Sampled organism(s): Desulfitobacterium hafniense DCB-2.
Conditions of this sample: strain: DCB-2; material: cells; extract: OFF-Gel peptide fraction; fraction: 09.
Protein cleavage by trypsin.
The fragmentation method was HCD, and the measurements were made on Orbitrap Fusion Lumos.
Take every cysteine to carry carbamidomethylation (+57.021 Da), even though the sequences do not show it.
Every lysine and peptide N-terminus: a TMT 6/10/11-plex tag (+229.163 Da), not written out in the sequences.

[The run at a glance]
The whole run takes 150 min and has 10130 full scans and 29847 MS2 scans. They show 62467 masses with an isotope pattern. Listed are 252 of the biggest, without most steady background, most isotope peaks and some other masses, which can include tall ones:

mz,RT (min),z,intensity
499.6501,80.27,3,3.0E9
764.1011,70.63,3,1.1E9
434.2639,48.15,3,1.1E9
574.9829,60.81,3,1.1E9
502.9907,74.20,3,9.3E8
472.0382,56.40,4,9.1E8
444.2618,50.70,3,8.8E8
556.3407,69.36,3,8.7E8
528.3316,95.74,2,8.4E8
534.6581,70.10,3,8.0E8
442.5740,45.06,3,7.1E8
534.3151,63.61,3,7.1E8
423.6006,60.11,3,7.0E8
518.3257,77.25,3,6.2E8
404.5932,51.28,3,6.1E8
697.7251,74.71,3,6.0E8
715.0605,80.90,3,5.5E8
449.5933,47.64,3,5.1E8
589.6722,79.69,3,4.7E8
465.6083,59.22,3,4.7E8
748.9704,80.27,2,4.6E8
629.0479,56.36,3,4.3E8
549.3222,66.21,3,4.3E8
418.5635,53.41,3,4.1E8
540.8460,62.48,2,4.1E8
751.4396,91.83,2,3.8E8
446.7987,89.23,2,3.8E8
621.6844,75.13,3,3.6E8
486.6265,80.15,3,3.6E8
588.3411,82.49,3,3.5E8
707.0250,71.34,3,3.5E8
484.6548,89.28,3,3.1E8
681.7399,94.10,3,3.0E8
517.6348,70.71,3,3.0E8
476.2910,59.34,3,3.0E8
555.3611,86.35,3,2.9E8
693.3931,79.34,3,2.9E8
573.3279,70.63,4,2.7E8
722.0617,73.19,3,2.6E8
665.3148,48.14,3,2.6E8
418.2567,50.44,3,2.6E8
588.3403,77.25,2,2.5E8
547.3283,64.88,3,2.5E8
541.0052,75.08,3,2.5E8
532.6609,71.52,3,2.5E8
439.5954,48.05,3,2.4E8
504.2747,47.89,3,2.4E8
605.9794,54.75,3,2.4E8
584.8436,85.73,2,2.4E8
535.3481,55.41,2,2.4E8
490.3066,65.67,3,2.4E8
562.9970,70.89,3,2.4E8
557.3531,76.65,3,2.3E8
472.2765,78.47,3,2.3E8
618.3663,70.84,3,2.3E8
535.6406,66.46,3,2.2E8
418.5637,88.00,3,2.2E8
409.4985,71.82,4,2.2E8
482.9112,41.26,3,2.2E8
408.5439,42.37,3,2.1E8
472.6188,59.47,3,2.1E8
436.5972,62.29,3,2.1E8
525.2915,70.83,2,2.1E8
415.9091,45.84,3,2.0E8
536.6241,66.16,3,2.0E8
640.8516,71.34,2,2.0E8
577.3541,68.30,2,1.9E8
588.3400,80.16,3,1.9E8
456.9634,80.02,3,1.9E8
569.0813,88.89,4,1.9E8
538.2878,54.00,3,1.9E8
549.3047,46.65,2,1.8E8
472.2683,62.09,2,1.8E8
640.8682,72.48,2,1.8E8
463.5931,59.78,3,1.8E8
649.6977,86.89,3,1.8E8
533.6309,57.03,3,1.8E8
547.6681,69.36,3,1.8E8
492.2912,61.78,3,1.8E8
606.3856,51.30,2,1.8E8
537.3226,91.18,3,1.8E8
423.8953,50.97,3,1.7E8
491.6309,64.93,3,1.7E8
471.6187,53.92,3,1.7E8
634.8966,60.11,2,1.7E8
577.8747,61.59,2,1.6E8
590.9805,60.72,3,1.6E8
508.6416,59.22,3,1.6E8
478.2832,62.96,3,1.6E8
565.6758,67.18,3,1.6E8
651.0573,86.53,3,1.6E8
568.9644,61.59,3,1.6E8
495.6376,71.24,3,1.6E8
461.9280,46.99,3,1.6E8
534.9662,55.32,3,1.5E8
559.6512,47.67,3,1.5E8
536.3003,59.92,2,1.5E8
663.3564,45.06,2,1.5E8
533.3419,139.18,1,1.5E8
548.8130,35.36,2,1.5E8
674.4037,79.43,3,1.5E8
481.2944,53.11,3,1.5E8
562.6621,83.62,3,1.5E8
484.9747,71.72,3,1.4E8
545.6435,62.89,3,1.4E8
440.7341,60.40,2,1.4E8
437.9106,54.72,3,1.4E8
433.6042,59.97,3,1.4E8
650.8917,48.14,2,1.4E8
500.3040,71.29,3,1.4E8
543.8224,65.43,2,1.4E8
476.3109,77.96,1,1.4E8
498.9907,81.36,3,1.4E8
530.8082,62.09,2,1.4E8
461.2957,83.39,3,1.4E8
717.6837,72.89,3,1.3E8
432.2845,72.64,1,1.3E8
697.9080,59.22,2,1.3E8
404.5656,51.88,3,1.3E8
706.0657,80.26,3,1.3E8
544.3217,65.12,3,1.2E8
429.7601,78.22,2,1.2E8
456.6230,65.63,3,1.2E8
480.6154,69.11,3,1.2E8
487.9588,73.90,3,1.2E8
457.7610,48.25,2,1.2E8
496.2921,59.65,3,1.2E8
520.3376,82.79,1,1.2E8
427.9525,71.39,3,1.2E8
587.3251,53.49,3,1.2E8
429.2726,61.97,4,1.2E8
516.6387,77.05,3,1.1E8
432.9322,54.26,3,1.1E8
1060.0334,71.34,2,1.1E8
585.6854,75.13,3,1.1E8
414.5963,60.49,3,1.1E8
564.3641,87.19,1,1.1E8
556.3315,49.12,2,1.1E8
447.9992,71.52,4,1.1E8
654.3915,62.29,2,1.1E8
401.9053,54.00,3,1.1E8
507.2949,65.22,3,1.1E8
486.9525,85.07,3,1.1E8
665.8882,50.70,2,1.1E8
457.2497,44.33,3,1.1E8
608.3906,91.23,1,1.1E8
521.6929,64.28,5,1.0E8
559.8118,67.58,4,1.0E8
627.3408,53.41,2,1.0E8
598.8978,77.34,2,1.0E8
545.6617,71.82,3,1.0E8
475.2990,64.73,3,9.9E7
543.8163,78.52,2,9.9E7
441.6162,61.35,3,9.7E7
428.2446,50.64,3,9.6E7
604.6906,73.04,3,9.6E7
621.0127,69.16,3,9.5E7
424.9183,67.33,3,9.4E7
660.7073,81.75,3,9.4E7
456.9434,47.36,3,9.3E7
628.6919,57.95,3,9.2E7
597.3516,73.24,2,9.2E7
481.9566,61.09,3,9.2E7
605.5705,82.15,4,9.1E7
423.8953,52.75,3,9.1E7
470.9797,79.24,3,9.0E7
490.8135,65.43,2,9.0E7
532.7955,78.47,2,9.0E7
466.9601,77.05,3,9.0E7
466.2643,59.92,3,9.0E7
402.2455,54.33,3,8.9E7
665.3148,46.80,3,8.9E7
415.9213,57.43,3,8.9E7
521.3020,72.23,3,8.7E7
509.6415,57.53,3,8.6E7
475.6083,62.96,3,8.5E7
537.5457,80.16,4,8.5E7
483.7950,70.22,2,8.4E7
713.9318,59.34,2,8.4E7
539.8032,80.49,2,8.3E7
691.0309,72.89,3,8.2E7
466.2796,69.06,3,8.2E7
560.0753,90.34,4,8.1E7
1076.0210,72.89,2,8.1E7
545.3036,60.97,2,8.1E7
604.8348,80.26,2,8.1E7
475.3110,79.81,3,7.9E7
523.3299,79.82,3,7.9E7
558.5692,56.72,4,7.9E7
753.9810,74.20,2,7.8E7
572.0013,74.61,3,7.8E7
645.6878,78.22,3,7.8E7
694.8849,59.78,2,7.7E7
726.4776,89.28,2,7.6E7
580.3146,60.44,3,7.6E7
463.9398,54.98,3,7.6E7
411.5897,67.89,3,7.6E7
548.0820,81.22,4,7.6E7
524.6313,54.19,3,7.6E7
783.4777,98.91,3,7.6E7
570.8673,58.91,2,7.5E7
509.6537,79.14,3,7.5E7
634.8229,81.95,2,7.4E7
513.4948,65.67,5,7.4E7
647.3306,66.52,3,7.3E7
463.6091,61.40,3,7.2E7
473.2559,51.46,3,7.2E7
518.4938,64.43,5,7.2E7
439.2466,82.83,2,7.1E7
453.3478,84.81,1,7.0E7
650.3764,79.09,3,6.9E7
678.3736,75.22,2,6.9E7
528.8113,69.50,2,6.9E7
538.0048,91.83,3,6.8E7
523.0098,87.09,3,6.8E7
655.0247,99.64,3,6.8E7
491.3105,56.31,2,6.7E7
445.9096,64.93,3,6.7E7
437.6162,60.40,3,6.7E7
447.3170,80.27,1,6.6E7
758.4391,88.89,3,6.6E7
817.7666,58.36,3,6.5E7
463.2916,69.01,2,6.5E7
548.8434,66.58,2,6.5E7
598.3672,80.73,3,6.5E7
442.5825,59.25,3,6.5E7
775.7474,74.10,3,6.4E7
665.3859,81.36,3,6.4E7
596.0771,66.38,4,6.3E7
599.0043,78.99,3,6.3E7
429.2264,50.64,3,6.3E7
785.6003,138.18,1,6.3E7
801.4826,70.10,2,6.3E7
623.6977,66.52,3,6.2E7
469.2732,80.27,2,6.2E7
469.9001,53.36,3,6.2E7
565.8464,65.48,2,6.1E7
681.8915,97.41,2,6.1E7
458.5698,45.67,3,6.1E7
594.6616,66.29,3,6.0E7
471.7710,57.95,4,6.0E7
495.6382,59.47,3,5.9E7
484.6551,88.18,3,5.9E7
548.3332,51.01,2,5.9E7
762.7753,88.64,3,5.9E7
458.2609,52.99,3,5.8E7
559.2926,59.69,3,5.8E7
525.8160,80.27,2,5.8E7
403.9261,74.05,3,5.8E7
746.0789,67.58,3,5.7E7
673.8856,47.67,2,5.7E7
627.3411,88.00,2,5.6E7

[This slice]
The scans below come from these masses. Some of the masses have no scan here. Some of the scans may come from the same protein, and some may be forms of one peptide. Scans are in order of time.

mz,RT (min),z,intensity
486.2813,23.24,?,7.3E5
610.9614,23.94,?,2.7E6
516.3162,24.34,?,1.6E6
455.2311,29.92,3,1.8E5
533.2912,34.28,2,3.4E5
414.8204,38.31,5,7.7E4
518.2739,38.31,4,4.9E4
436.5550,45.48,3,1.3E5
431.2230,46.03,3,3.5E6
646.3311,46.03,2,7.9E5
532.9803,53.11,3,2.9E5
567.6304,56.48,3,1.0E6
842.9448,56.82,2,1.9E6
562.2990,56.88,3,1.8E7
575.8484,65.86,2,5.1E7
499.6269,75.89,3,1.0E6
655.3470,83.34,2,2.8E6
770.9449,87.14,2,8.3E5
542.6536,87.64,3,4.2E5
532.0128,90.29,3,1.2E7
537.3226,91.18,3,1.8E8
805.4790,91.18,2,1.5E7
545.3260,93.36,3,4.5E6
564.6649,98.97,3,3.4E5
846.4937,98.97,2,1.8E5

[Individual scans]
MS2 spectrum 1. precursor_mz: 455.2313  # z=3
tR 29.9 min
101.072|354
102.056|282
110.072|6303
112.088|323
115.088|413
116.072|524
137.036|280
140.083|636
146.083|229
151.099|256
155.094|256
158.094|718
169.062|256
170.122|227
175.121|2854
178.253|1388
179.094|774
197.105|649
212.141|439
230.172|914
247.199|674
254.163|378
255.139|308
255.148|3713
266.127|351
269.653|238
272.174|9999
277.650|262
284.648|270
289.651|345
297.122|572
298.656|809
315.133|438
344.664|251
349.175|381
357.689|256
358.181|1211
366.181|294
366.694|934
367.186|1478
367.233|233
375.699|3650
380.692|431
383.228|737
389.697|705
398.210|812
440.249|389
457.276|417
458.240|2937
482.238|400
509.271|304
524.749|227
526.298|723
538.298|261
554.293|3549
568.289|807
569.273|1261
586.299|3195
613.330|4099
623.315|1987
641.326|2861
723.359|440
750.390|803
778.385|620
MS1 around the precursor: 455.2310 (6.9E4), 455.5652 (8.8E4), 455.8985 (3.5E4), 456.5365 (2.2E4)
Assigned peaks:
  175.121 y1
  272.174 y2
  458.240 y4
  586.299 y5
  723.359 y6
  383.228 b1
  440.249 b2
  554.293 b3
  277.650 b3²⁺
  641.326 b4
  778.385 b5
  389.697 b5²⁺
  482.238 b7²⁺
  158.094 y1-NH3
  254.163 y2-H2O
  255.148 y2-NH3
  568.289 y5-H2O
  569.273 y5-NH3
  284.648 y5-H2O²⁺
  623.315 b4-H2O
  380.692 b5-H2O²⁺
  526.298 a3
  613.330 a4
  750.390 a5
  266.127 internal HQ
  297.122 internal QGE-H2O
  315.133 internal QGE
  101.072 imm Q
  102.056 imm E
  110.072 imm H
  112.088 imm R-NH3
  230.172 intact tag
Possible sequences:
* H[+15.9949]GNSHQGEPR	0.75
Source protein: Keratin, type I cytoskeletal 10 (KRT10, P13645, Homo sapiens) (or a close relative), a common contaminant, if the peptide is right

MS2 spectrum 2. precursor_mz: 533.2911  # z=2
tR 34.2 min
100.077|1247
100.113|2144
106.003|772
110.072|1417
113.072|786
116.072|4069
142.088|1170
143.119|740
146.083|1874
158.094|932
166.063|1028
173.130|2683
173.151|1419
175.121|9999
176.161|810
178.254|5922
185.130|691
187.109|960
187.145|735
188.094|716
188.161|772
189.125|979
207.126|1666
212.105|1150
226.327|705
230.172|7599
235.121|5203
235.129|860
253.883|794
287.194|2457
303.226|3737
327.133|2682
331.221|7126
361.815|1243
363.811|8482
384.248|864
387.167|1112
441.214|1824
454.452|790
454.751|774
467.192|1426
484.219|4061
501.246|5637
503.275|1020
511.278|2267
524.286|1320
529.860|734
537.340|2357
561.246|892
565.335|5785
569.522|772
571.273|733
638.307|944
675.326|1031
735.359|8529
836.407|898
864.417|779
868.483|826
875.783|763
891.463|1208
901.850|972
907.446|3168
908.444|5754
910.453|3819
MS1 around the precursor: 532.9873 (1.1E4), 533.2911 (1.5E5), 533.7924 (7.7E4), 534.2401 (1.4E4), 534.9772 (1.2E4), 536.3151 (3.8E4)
Assigned peaks:
  175.121 y1
  501.246 y4
  638.307 y5
  735.359 y6
  331.221 b1
  565.335 b3
  891.463 b6
  158.094 y1-NH3
  387.167 y3-NH3
  484.219 y4-NH3
  303.226 a1
  537.340 a3
  524.286 prec-H2O²⁺
  327.133 internal PND
  561.246 internal PHPND
  110.072 imm H
  230.172 intact tag
Possible sequences:
* TPHPNDR	0.25
Source protein: Transcriptional regulator, MarR family (Dhaf_1642, B8FPG3), if the peptide is right

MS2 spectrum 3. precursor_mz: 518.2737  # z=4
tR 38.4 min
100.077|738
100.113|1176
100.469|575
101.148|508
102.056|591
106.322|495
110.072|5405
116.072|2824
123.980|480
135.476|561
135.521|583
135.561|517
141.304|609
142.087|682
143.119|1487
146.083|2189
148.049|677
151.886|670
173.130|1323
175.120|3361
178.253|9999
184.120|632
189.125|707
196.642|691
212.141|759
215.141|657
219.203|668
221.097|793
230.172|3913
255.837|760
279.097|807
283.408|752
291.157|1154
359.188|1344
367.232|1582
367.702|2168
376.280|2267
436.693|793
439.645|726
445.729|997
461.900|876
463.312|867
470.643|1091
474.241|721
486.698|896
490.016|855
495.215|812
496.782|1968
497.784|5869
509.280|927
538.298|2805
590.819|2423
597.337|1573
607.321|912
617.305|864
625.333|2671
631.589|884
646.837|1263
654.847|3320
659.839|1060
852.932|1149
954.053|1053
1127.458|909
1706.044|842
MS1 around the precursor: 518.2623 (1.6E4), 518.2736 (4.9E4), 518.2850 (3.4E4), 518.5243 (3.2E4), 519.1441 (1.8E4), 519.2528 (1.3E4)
Assigned peaks:
  376.280 y1
  463.312 y2
  497.784 y6²⁺
  590.819 y8²⁺
  654.847 y9²⁺
  367.232 b1
  184.120 b1²⁺
  538.298 b3
  625.333 b4
  445.729 b6²⁺
  474.241 b7²⁺
  607.321 b4-H2O
  597.337 a4
  102.056 imm E
  110.072 imm H
  230.172 intact tag
Possible sequences:
* HGNSHQGEPRDYSK	0.99
Source protein: Keratin, type I cytoskeletal 10 (KRT10, P13645, Homo sapiens) (or a close relative), a common contaminant

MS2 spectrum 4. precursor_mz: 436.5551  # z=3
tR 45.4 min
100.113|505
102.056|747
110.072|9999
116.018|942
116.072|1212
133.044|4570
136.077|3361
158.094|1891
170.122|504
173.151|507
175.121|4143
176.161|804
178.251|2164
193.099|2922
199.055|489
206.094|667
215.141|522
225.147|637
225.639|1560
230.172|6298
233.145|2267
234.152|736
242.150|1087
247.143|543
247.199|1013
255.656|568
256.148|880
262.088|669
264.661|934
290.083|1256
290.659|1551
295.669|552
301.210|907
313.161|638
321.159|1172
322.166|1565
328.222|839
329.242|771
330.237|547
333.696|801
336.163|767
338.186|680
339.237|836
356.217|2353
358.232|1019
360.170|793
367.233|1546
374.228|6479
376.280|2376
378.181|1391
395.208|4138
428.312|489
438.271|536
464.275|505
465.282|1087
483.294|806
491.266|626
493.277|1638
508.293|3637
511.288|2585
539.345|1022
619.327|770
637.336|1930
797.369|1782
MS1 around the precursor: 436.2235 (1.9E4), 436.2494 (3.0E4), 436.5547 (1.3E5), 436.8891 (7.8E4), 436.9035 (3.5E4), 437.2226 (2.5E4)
Assigned peaks:
  175.121 y1
  338.186 y2
  395.208 y3
  508.293 y4
  637.336 y5
  797.369 y6
  358.232 b1
  511.288 b2
  256.148 b2²⁺
  336.163 b3²⁺
  158.094 y1-NH3
  321.159 y2-NH3
  378.181 y3-NH3
  491.266 y4-NH3
  619.327 y5-H2O
  493.277 b2-H2O
  247.143 b2-H2O²⁺
  330.237 a1
  483.294 a2
  262.088 internal CE-CO
  290.083 internal CE
  102.056 imm E
  110.072 imm H
  133.044 imm C(cam)
  136.077 imm Y
  230.172 intact tag
Possible sequences:
* QH[+15.9949]CEIGYR	0.65
Source protein: Diguanylate cyclase and metal dependent phosphohydrolase (Dhaf_4565, B8FWR8), if the peptide is right

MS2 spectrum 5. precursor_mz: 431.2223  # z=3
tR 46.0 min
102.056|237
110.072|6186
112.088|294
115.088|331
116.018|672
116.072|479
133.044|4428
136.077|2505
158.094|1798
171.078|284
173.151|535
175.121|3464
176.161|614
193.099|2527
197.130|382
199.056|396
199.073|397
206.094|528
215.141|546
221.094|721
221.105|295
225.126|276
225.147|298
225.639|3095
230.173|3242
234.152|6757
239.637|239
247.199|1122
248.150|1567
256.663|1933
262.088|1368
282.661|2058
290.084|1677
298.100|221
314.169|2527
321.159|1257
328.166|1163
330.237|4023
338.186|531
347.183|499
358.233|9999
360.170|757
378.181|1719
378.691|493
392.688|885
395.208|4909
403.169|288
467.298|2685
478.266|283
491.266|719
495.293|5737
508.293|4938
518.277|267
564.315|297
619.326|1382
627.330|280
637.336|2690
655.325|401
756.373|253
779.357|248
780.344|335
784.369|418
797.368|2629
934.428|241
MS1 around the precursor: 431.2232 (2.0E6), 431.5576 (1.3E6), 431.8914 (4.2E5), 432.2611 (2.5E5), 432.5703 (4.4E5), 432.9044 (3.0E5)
Assigned peaks:
  175.121 y1
  338.186 y2
  395.208 y3
  508.293 y4
  637.336 y5
  797.368 y6
  934.428 y7
  358.233 b1
  495.293 b2
  248.150 b2²⁺
  655.325 b3
  328.166 b3²⁺
  784.369 b4
  392.688 b4²⁺
  158.094 y1-NH3
  321.159 y2-NH3
  378.181 y3-NH3
  491.266 y4-NH3
  619.326 y5-H2O
  779.357 y6-H2O
  780.344 y6-NH3
  478.266 b2-NH3
  239.637 b2-NH3²⁺
  330.237 a1
  467.298 a2
  627.330 a3
  756.373 a4
  193.099 internal GY-CO
  221.094 internal GY
  262.088 internal CE-CO
  290.084 internal CE
  298.100 internal HC
  403.169 internal CEI
  102.056 imm E
  110.072 imm H
  112.088 imm R-NH3
  133.044 imm C(cam)
  136.077 imm Y
  230.173 intact tag
Possible sequences:
* QHCEIGYR	0.99
Source protein: Diguanylate cyclase and metal dependent phosphohydrolase (Dhaf_4565, B8FWR8)

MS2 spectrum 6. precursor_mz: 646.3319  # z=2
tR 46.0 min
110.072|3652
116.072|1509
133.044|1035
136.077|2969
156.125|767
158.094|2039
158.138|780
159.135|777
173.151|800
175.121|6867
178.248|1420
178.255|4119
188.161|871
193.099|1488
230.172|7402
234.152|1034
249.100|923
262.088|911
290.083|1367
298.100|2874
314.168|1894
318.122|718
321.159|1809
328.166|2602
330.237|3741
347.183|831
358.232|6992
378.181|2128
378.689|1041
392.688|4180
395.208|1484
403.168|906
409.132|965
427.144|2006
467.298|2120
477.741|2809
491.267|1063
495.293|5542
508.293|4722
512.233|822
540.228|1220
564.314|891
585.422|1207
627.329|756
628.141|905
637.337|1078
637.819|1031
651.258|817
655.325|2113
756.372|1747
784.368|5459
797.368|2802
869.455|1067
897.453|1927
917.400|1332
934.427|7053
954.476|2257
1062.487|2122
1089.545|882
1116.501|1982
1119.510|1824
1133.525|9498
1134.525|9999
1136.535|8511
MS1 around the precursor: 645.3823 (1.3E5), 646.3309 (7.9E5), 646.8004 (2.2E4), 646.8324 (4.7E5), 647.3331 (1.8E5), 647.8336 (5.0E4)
The same neutral mass as scan 5, in a different charge state and at about the same time. Shared peaks include that scan's b4, b4²⁺, y1, y3, y4, y5, y6 and y7.
Assigned peaks:
  175.121 y1
  395.208 y3
  508.293 y4
  637.337 y5
  797.368 y6
  934.427 y7
  358.232 b1
  495.293 b2
  655.325 b3
  784.368 b4
  392.688 b4²⁺
  897.453 b5
  954.476 b6
  477.741 b6²⁺
  158.094 y1-NH3
  321.159 y2-NH3
  378.181 y3-NH3
  491.267 y4-NH3
  917.400 y7-NH3
  330.237 a1
  467.298 a2
  627.329 a3
  756.372 a4
  869.455 a5
  637.819 prec-NH3²⁺
  262.088 internal CE-CO
  290.083 internal CE
  298.100 internal HC
  403.168 internal CEI
  409.132 internal HCE-H2O
  427.144 internal HCE
  540.228 internal HCEI
  110.072 imm H
  133.044 imm C(cam)
  136.077 imm Y
  230.172 intact tag
Possible sequences:
* QHCEIGYR	0.99
Source protein: Diguanylate cyclase and metal dependent phosphohydrolase (Dhaf_4565, B8FWR8)

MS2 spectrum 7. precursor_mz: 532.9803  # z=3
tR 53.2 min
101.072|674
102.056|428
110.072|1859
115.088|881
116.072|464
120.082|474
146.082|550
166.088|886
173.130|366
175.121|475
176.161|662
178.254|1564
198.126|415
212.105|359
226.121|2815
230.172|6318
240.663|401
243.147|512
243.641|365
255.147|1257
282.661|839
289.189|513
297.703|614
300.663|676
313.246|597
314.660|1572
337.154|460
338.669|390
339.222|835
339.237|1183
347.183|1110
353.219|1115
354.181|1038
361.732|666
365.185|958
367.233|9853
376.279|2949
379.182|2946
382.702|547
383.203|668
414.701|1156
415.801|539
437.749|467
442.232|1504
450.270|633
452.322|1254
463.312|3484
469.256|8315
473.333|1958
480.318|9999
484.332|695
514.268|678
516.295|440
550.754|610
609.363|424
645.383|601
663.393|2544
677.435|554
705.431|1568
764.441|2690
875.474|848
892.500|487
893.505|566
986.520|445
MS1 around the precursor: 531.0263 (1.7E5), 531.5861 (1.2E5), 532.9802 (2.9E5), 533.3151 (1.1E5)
Assigned peaks:
  376.279 y1
  463.312 y2
  663.393 y4
  764.441 y5
  892.500 y6
  367.233 b1
  480.318 b2
  240.663 b2²⁺
  289.189 b3²⁺
  705.431 b4
  353.219 b4²⁺
  645.383 y4-H2O
  875.474 y6-NH3
  437.749 y6-H2O²⁺
  339.237 a1
  452.322 a2
  677.435 a4
  198.126 internal PQ-CO
  226.121 internal PQ
  354.181 internal PQQ
  101.072 imm Q
  102.056 imm E
  110.072 imm H
  230.172 intact tag
Possible sequences:
* HIPQQTEASK	0.99
Source protein: EamA domain-containing protein (Dhaf_2764, B8FX70)

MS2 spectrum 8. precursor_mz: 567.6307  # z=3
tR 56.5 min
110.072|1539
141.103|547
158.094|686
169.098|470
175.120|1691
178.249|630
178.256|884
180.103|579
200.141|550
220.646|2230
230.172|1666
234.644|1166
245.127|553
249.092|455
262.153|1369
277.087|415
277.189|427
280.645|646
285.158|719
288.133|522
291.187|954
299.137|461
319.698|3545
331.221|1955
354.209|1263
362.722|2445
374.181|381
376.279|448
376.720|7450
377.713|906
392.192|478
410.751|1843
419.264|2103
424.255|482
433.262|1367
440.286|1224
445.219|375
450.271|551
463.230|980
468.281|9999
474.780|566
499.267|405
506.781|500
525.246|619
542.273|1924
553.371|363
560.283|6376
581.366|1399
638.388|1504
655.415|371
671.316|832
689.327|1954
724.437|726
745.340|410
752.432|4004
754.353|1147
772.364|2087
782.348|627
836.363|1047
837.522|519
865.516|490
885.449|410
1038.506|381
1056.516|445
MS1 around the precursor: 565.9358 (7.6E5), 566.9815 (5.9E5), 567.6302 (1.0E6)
Assigned peaks: nothing assigned
Possible sequences: no reliable match

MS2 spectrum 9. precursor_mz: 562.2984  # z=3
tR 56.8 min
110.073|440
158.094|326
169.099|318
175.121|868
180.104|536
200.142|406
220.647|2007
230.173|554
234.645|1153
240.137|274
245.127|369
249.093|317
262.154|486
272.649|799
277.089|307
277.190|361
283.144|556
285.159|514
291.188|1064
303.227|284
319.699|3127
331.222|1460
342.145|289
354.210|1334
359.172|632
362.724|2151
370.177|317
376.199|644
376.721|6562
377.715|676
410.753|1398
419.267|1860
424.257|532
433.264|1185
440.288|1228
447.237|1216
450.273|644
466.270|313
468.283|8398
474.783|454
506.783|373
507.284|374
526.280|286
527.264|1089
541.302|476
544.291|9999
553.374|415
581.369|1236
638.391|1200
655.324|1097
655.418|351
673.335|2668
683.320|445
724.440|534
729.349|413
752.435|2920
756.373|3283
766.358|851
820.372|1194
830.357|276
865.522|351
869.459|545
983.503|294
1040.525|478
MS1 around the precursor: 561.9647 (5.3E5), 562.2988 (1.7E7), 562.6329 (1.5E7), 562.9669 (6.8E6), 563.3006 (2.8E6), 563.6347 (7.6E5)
Assigned peaks:
  175.121 y1
  262.154 y2
  376.199 y3
  447.237 y4
  544.291 y5
  272.649 y5²⁺
  673.335 y6
  820.372 y7
  331.222 b1
  468.283 b2
  234.645 b2²⁺
  581.369 b3
  291.188 b3²⁺
  638.391 b4
  319.699 b4²⁺
  752.435 b5
  376.721 b5²⁺
  865.522 b6
  433.264 b6²⁺
  506.783 b7²⁺
  158.094 y1-NH3
  245.127 y2-NH3
  359.172 y3-NH3
  526.280 y5-H2O
  527.264 y5-NH3
  655.324 y6-H2O
  756.373 y7-CH4SO
  869.459 y8-CH4SO
  983.503 y9-CH4SO
  1040.525 y10-CH4SO
  450.273 b2-H2O
  424.257 b6-H2O²⁺
  303.227 a1
  440.288 a2
  553.374 a3
  724.440 a5
  169.099 internal PA
  249.093 internal M[+15.9949]E-CO
  277.089 internal M[+15.9949]E
  283.144 internal PAN
  285.159 internal LGN
  370.177 internal PANS
  110.073 imm H
  230.173 intact tag
  507.284 b7²⁺ isotope
Possible sequences:
* THLGNIM[+15.9949]EPANSR	0.99
Source protein: MotA/TolQ/ExbB proton channel (Dhaf_4199, B8FTW4)

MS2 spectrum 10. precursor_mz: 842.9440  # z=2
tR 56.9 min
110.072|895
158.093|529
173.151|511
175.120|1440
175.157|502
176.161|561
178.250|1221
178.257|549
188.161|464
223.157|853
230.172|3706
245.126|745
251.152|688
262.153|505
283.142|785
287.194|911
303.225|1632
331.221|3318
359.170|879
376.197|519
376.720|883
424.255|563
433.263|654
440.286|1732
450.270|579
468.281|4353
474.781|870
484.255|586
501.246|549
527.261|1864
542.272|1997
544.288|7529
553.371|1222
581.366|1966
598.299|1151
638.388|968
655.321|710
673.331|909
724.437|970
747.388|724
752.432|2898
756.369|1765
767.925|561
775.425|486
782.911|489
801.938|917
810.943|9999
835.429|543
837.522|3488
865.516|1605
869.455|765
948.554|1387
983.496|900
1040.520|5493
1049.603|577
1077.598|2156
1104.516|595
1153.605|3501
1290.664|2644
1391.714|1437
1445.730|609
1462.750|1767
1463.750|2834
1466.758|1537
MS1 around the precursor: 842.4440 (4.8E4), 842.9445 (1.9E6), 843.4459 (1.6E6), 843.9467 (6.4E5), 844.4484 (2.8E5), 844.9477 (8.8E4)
Same neutral mass as scan 9, in a different charge state and at about the same time. Recurring here: scan 9's b5, b6, b6²⁺, y1, y2, y3, y5 and y6.
Assigned peaks:
  175.120 y1
  262.153 y2
  376.197 y3
  544.288 y5
  673.331 y6
  1104.516 y10
  331.221 b1
  468.281 b2
  581.366 b3
  638.388 b4
  752.432 b5
  865.516 b6
  433.263 b6²⁺
  158.093 y1-NH3
  245.126 y2-NH3
  359.170 y3-NH3
  527.261 y5-NH3
  655.321 y6-H2O
  756.369 y7-CH4SO
  869.455 y8-CH4SO
  983.496 y9-CH4SO
  1040.520 y10-CH4SO
  1153.605 y11-CH4SO
  1290.664 y12-CH4SO
  450.270 b2-H2O
  424.255 b6-H2O²⁺
  948.554 b7-CH4SO
  1077.598 b8-CH4SO
  303.225 a1
  440.286 a2
  553.371 a3
  724.437 a5
  837.522 a6
  810.943 prec-CH4SO²⁺
  283.142 internal PAN
  110.072 imm H
  230.172 intact tag
Possible sequences:
* THLGNIM[+15.9949]EPANSR	0.99
Source protein: MotA/TolQ/ExbB proton channel (Dhaf_4199, B8FTW4)

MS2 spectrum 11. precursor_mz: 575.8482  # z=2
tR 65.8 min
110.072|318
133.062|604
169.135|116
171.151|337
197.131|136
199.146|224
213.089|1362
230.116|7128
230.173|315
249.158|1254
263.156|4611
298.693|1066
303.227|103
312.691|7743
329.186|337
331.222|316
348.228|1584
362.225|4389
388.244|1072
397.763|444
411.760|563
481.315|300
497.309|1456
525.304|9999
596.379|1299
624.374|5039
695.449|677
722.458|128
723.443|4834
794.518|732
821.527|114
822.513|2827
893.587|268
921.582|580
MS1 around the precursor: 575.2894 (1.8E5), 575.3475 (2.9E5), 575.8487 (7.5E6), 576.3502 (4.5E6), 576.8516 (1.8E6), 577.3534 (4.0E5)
Assigned peaks:
  133.062 y1
  230.116 y2
  329.186 y3
  331.222 b1
  388.244 b2
  525.304 b3
  624.374 b4
  312.691 b4²⁺
  723.443 b5
  362.225 b5²⁺
  822.513 b6
  411.760 b6²⁺
  921.582 b7
  213.089 y2-NH3
  303.227 a1
  497.309 a3
  596.379 a4
  695.449 a5
  794.518 a6
  893.587 a7
  169.135 internal VP-CO
  171.151 internal VV-CO
  197.131 internal VP
  199.146 internal VV
  110.072 imm H
  230.173 intact tag
Possible sequences:
* TGHVVVVPN	0.99
Source protein: Ferredoxin (Dhaf_3310, B8G2H8)

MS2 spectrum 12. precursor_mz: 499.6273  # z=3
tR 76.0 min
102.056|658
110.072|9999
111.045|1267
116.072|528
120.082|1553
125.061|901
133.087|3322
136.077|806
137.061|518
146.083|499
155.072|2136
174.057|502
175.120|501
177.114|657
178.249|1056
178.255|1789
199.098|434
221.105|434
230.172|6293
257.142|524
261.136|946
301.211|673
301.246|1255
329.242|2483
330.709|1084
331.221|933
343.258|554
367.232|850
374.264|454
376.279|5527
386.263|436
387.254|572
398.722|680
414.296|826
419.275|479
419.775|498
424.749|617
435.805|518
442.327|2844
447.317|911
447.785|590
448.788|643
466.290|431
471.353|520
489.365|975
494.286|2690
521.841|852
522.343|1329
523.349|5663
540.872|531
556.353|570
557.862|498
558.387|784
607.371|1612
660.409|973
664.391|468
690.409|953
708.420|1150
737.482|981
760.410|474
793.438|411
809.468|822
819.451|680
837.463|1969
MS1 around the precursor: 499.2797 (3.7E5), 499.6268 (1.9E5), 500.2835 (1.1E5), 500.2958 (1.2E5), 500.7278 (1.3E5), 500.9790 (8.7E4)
Assigned peaks:
  376.279 y1
  523.349 y2
  660.409 y3
  330.709 y3²⁺
  331.221 b1
  494.286 b2
  607.371 b3
  708.420 b4
  837.463 b5
  690.409 b4-H2O
  819.451 b5-H2O
  466.290 a2
  809.468 a5
  102.056 imm E
  110.072 imm H
  120.082 imm F
  136.077 imm Y
  230.172 intact tag
Possible sequences:
* TYLTEHFK	0.99
Source protein: Small ribosomal subunit protein uS15 (rpsO, Q24UJ1)

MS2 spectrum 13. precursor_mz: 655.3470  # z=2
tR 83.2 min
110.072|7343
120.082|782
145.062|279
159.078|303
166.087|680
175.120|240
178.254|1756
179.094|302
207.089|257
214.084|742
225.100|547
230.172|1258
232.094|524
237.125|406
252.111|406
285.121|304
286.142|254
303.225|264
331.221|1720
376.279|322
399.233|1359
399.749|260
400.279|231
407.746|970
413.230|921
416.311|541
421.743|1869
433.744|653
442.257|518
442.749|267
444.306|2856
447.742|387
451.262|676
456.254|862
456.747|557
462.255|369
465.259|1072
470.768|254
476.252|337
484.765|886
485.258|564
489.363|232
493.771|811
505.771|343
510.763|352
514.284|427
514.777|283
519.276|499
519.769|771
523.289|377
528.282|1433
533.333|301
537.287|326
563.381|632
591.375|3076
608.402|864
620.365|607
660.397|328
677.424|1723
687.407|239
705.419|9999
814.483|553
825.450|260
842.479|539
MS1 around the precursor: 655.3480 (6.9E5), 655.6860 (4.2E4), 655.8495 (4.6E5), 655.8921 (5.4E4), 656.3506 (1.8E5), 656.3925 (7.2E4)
Assigned peaks:
  166.087 y1
  237.125 y2
  331.221 b1
  444.306 b2
  591.375 b3
  705.419 b4
  842.479 b5
  421.743 b5²⁺
  465.259 b6²⁺
  493.771 b7²⁺
  537.287 b8²⁺
  687.407 b4-H2O
  825.450 b5-NH3
  413.230 b5-NH3²⁺
  456.254 b6-H2O²⁺
  456.747 b6-NH3²⁺
  484.765 b7-H2O²⁺
  485.258 b7-NH3²⁺
  528.282 b8-H2O²⁺
  303.225 a1
  416.311 a2
  563.381 a3
  677.424 a4
  814.483 a5
  145.062 internal SG
  159.078 internal SA
  207.089 internal HS-H2O
  214.084 internal SGS-H2O
  225.100 internal HS
  232.094 internal SGS
  252.111 internal NH
  110.072 imm H
  120.082 imm F
  230.172 intact tag
Possible sequences:
* TIFNHSGSAF	0.99
Source protein: Diguanylate cyclase and metal dependent phosphohydrolase (Dhaf_4565, B8FWR8)

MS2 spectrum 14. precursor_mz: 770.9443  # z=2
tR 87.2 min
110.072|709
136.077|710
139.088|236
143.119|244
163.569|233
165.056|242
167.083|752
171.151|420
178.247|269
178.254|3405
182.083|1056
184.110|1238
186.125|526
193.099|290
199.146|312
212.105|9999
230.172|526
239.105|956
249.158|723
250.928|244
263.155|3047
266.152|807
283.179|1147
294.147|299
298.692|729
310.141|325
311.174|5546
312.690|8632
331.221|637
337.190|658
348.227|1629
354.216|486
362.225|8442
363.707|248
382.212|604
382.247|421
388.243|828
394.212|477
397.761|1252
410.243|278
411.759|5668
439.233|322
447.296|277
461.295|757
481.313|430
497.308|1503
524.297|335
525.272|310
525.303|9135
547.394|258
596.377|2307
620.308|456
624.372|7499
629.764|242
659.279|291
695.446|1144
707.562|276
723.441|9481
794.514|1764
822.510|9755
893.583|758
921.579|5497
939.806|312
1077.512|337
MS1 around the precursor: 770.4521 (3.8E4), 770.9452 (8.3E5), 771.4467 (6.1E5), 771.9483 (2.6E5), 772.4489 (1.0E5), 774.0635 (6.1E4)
Against scan 11, the neutral mass is about 390.19 Da heavier. Shared peaks include that scan's b1, b2, b3, b4, b5, b6, b6²⁺ and b7. Shifted by that mass: that scan's y2 to 620.308 (y6 here).
Assigned peaks:
  182.083 y1
  239.105 y2
  310.141 y3
  620.308 y6
  331.221 b1
  388.243 b2
  525.303 b3
  624.372 b4
  723.441 b5
  822.510 b6
  411.759 b6²⁺
  921.579 b7
  461.295 b7²⁺
  497.308 a3
  596.377 a4
  695.446 a5
  794.514 a6
  893.583 a7
  171.151 internal VV-CO
  184.110 internal PN-CO
  199.146 internal VV
  212.105 internal PN
  311.174 internal VPN
  382.212 internal PNVA
  410.243 internal VVPN
  439.233 internal PNVAG
  110.072 imm H
  136.077 imm Y
  230.172 intact tag
Possible sequences:
* TGHVVVVPNVAGY	0.99
Source protein: Ferredoxin (Dhaf_3310, B8G2H8)

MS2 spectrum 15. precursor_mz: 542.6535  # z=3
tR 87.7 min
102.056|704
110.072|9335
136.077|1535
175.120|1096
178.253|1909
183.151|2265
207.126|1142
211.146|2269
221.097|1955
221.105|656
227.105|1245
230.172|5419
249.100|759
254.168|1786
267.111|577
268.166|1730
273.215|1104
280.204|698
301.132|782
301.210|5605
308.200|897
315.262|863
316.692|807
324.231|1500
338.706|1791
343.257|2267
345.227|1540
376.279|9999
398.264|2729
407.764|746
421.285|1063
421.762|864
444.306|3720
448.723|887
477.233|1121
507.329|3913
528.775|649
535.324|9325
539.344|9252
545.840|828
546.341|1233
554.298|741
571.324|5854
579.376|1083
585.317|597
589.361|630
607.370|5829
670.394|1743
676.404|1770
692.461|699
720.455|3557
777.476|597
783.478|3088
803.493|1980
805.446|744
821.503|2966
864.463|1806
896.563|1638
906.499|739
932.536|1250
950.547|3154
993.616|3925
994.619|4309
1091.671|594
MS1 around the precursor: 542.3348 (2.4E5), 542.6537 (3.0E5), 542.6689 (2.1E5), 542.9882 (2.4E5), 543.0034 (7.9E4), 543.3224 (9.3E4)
Assigned peaks: nothing assigned
Possible sequences: unidentified

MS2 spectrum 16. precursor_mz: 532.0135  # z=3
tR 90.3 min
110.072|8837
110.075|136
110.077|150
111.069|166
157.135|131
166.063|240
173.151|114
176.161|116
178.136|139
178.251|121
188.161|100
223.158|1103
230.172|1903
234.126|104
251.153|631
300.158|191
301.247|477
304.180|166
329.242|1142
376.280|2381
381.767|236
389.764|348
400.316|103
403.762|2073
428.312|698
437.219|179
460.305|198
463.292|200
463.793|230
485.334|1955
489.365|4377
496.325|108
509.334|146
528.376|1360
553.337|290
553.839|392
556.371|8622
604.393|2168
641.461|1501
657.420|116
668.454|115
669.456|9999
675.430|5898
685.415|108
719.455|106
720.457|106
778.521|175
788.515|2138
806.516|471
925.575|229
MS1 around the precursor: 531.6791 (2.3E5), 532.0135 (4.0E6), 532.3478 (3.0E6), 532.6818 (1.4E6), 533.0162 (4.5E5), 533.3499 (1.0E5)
Assigned peaks:
  376.280 y1
  489.365 y2
  604.393 y3
  675.430 y4
  788.515 y5
  925.575 y6
  463.292 y6²⁺
  329.242 b1
  428.312 b2
  485.334 b3
  556.371 b4
  669.456 b5
  806.516 b6
  403.762 b6²⁺
  460.305 b7²⁺
  553.337 b9²⁺
  657.420 y4-H2O
  301.247 a1
  400.316 a2
  528.376 a4
  641.461 a5
  778.521 a6
  223.158 internal IH-CO
  251.153 internal IH
  300.158 internal IAD
  437.219 internal HIAD
  110.072 imm H
  230.172 intact tag
  463.793 y6²⁺ isotope
  553.839 b9²⁺ isotope
Possible sequences:
* VVGAIHIADIK	0.99
Source protein: Diguanylate cyclase and metal dependent phosphohydrolase (Dhaf_4565, B8FWR8)

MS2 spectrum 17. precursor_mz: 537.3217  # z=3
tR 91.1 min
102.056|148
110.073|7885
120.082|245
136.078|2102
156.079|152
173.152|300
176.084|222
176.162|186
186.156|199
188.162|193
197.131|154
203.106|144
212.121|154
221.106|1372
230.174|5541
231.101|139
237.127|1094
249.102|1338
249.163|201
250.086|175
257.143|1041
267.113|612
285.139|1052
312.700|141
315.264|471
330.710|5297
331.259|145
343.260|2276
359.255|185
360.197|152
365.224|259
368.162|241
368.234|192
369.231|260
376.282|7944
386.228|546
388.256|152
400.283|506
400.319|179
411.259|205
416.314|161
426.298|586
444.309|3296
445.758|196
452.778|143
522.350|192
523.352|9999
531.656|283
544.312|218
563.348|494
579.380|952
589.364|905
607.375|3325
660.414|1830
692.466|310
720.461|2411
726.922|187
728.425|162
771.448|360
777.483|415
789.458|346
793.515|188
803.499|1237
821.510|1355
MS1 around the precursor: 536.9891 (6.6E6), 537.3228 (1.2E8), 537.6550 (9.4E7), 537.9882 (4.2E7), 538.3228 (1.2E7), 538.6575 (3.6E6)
Relative to scan 12, this peptide measures about 113.08 Da heavier. Shared peaks include that scan's y1, y2, y3 and y3²⁺. Moved by the same mass: scan 12's b1 to 444.309 (b2 here), b2 to 607.375 (b3 here), b3 to 720.461 (b4 here), b4 to 821.510 (b5 here).
Assigned peaks:
  376.282 y1
  523.352 y2
  660.414 y3
  330.710 y3²⁺
  789.458 y4
  445.758 y5²⁺
  343.260 b1
  444.309 b2
  607.375 b3
  720.461 b4
  821.510 b5
  544.312 b7²⁺
  359.255 y1-NH3
  771.448 y4-H2O
  386.228 y4-H2O²⁺
  426.298 b2-H2O
  589.364 b3-H2O
  803.499 b5-H2O
  315.264 a1
  416.314 a2
  579.380 a3
  692.466 a4
  793.515 a5
  203.106 internal TE-CO
  231.101 internal TE
  249.102 internal EH-H2O
  257.143 internal HF-CO
  267.113 internal EH
  285.139 internal HF
  368.162 internal TEH
  102.056 imm E
  110.073 imm H
  120.082 imm F
  136.078 imm Y
  230.174 intact tag
Possible sequences:
* ITYLTEHFK	0.99
Source protein: Small ribosomal subunit protein uS15 (rpsO, Q24UJ1)

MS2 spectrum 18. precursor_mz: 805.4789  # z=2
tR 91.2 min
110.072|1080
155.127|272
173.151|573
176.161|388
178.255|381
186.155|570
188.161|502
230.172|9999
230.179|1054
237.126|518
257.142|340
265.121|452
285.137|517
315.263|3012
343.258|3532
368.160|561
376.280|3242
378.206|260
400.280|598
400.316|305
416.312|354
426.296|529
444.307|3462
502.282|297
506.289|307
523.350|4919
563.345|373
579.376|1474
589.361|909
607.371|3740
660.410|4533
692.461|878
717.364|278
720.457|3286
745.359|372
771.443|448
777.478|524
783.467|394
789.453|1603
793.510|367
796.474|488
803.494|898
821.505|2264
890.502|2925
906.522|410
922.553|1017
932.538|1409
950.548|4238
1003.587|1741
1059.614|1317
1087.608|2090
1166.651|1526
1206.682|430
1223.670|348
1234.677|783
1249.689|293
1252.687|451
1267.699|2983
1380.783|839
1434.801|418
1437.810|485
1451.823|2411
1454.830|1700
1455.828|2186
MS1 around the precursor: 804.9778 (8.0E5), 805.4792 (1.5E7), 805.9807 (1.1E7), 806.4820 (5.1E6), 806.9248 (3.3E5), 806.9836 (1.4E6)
Same neutral mass as scan 17, at another charge and at about the same time. Recurring here: that scan's b2, b3, b4, b5, y1, y2, y3 and y4.
Assigned peaks:
  376.280 y1
  523.350 y2
  660.410 y3
  789.453 y4
  890.502 y5
  1003.587 y6
  1166.651 y7
  1267.699 y8
  343.258 b1
  444.307 b2
  607.371 b3
  720.457 b4
  821.505 b5
  950.548 b6
  1087.608 b7
  1234.677 b8
  771.443 y4-H2O
  1249.689 y8-H2O
  426.296 b2-H2O
  589.361 b3-H2O
  803.494 b5-H2O
  932.538 b6-H2O
  315.263 a1
  416.312 a2
  579.376 a3
  692.461 a4
  793.510 a5
  922.553 a6
  1059.614 a7
  1206.682 a8
  796.474 prec-H2O²⁺
  237.126 internal TY-CO
  257.142 internal HF-CO
  265.121 internal TY
  285.137 internal HF
  368.160 internal TEH
  378.206 internal TYL
  110.072 imm H
  230.172 intact tag
Possible sequences:
* ITYLTEHFK	0.99
Source protein: Small ribosomal subunit protein uS15 (rpsO, Q24UJ1)

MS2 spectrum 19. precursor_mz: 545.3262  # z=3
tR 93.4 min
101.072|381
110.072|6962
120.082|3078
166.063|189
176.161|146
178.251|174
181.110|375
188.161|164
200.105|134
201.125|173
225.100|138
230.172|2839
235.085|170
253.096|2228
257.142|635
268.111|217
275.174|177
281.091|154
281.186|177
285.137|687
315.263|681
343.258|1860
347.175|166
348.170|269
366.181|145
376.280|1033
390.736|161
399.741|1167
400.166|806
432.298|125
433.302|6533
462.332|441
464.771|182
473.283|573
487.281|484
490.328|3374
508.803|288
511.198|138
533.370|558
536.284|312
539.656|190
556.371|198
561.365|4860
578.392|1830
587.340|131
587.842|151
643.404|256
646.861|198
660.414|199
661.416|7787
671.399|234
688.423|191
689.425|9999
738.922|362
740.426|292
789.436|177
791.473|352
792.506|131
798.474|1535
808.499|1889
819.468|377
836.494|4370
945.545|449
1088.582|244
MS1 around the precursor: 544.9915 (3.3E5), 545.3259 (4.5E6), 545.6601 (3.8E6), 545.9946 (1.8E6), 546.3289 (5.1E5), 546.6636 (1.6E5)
Assigned peaks:
  376.280 y1
  433.302 y2
  661.416 y4
  798.474 y5
  399.741 y5²⁺
  945.545 y6
  343.258 b1
  490.328 b2
  561.365 b3
  689.425 b4
  836.494 b5
  487.281 b6²⁺
  1088.582 b7
  643.404 y4-H2O
  390.736 y5-H2O²⁺
  819.468 b5-NH3
  536.284 b7-NH3²⁺
  315.263 a1
  462.332 a2
  533.370 a3
  808.499 a5
  200.105 internal AQ
  225.100 internal HD-CO
  253.096 internal HD
  257.142 internal FH-CO
  285.137 internal FH
  347.175 internal FAQ
  366.181 internal HDI
  400.166 internal FHD
  101.072 imm Q
  110.072 imm H
  120.082 imm F
  230.172 intact tag
Possible sequences:
* LFAQFHDIGK	0.99
Source protein: Diguanylate cyclase and metal dependent phosphohydrolase (Dhaf_4565, B8FWR8)

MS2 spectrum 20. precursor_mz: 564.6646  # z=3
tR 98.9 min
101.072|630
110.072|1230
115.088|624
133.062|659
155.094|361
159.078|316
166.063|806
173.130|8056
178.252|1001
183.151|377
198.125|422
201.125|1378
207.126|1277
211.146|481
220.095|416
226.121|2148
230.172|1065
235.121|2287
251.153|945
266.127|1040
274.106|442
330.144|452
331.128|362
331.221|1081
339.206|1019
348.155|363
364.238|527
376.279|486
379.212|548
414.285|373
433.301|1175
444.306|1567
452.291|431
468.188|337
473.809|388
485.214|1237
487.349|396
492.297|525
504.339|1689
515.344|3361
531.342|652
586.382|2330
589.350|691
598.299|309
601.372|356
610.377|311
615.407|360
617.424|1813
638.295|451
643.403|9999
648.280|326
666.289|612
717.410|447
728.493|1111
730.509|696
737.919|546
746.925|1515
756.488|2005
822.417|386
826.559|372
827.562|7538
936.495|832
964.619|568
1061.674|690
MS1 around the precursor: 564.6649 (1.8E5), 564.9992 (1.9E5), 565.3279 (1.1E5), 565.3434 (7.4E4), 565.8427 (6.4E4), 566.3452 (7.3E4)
Assigned peaks:
  133.062 y1
  220.095 y2
  348.155 y3
  485.214 y4
  598.299 y5
  936.495 y8
  331.221 b1
  444.306 b2
  515.344 b3
  586.382 b4
  643.403 b5
  756.488 b6
  330.144 y3-H2O
  331.128 y3-NH3
  468.188 y4-NH3
  822.417 y7-NH3
  487.349 a3
  615.407 a5
  728.493 a6
  339.206 internal LPQ
  364.238 internal ILH
  379.212 internal LHQ
  452.291 internal LPQI
  492.297 internal QILH
  589.350 internal PQILH
  717.410 internal PQILHQ
  101.072 imm Q
  110.072 imm H
  230.172 intact tag
Possible sequences:
* TLAAGLPQILHQSN	0.99
Source protein: Ferredoxin (Dhaf_3310, B8G2H8)

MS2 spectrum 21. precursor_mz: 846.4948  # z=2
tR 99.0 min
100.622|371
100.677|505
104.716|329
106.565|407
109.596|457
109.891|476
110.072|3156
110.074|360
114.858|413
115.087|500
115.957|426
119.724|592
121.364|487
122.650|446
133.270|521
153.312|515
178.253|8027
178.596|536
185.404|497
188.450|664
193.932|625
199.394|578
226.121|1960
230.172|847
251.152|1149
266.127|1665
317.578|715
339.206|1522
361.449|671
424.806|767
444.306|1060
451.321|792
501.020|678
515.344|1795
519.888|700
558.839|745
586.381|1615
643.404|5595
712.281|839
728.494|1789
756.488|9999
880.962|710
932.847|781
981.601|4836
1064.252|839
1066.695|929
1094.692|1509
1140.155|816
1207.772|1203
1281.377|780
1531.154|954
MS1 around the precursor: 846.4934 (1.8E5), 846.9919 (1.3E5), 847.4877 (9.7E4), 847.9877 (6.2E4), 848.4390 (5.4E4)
The same neutral mass as scan 20, in a different charge state and at about the same time. Recurring here: that scan's b2, b3, b4, b5 and b6.
Assigned peaks:
  444.306 b2
  515.344 b3
  586.381 b4
  643.404 b5
  756.488 b6
  981.601 b8
  1094.692 b9
  1207.772 b10
  728.494 a6
  1066.695 a9
  226.121 internal PQ
  251.152 internal LH
  266.127 internal HQ
  339.206 internal LPQ
  110.072 imm H
  230.172 intact tag
Possible sequences:
* TLAAGLPQILHQSN	0.99
Source protein: Ferredoxin (Dhaf_3310, B8G2H8)

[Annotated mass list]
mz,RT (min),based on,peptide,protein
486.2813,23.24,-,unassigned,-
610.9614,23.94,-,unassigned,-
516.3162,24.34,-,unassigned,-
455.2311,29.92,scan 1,H[+15.9949]GNSHQGEPR (uncertain),"KRT10 of Homo sapiens (or a close relative), a contaminant, if the peptide is right"
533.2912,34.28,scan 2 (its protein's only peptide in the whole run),TPHPNDR (only a guess),"Transcriptional regulator, MarR family (B8FPG3), if the peptide is right (rests on one peptide)"
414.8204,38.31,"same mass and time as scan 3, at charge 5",HGNSHQGEPRDYSK,"KRT10 of Homo sapiens (or a close relative), a contaminant"
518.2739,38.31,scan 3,HGNSHQGEPRDYSK,"KRT10 of Homo sapiens (or a close relative), a contaminant"
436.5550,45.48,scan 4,QH[+15.9949]CEIGYR (uncertain),"Diguanylate cyclase and metal dependent phosphohydrolase (B8FWR8), if the peptide is right"
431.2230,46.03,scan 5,QHCEIGYR,Diguanylate cyclase and metal dependent phosphohydrolase (B8FWR8)
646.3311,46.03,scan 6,QHCEIGYR,Diguanylate cyclase and metal dependent phosphohydrolase (B8FWR8)
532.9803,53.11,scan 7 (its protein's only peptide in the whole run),HIPQQTEASK,EamA domain-containing protein (B8FX70) (rests on one peptide)
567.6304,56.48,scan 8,unassigned,-
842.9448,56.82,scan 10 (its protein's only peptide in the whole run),THLGNIM[+15.9949]EPANSR,MotA/TolQ/ExbB proton channel (B8FTW4) (rests on one peptide)
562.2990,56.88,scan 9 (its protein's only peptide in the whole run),THLGNIM[+15.9949]EPANSR,MotA/TolQ/ExbB proton channel (B8FTW4) (rests on one peptide)
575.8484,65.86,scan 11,TGHVVVVPN,Ferredoxin (B8G2H8)
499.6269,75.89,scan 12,TYLTEHFK,rpsO
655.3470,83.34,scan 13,TIFNHSGSAF,Diguanylate cyclase and metal dependent phosphohydrolase (B8FWR8)
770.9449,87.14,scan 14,TGHVVVVPNVAGY,Ferredoxin (B8G2H8)
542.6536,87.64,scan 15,unassigned,-
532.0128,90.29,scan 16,VVGAIHIADIK,Diguanylate cyclase and metal dependent phosphohydrolase (B8FWR8)
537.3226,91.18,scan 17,ITYLTEHFK,rpsO
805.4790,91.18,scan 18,ITYLTEHFK,rpsO
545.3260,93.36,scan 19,LFAQFHDIGK,Diguanylate cyclase and metal dependent phosphohydrolase (B8FWR8)
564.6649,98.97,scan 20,TLAAGLPQILHQSN,Ferredoxin (B8G2H8)
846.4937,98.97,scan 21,TLAAGLPQILHQSN,Ferredoxin (B8G2H8)

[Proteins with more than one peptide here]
- Scans 5, 6, 13, 16 and 19: 4 peptides of Diguanylate cyclase and metal dependent phosphohydrolase (Dhaf_4565, B8FWR8). These scans cover residues 150-160, 381-390, 702-711 and 735-742 of its 833 residues. Scan 4 may belong here too.
- Scans 11, 14, 20 and 21: 3 peptides of Ferredoxin (Dhaf_3310, B8G2H8). These scans cover residues 150-163 and 321-333 of its 608 residues.
- Scans 12, 17 and 18: 2 peptides of Small ribosomal subunit protein uS15 (rpsO, Q24UJ1). These scans cover residues 35-43 of its 88 residues.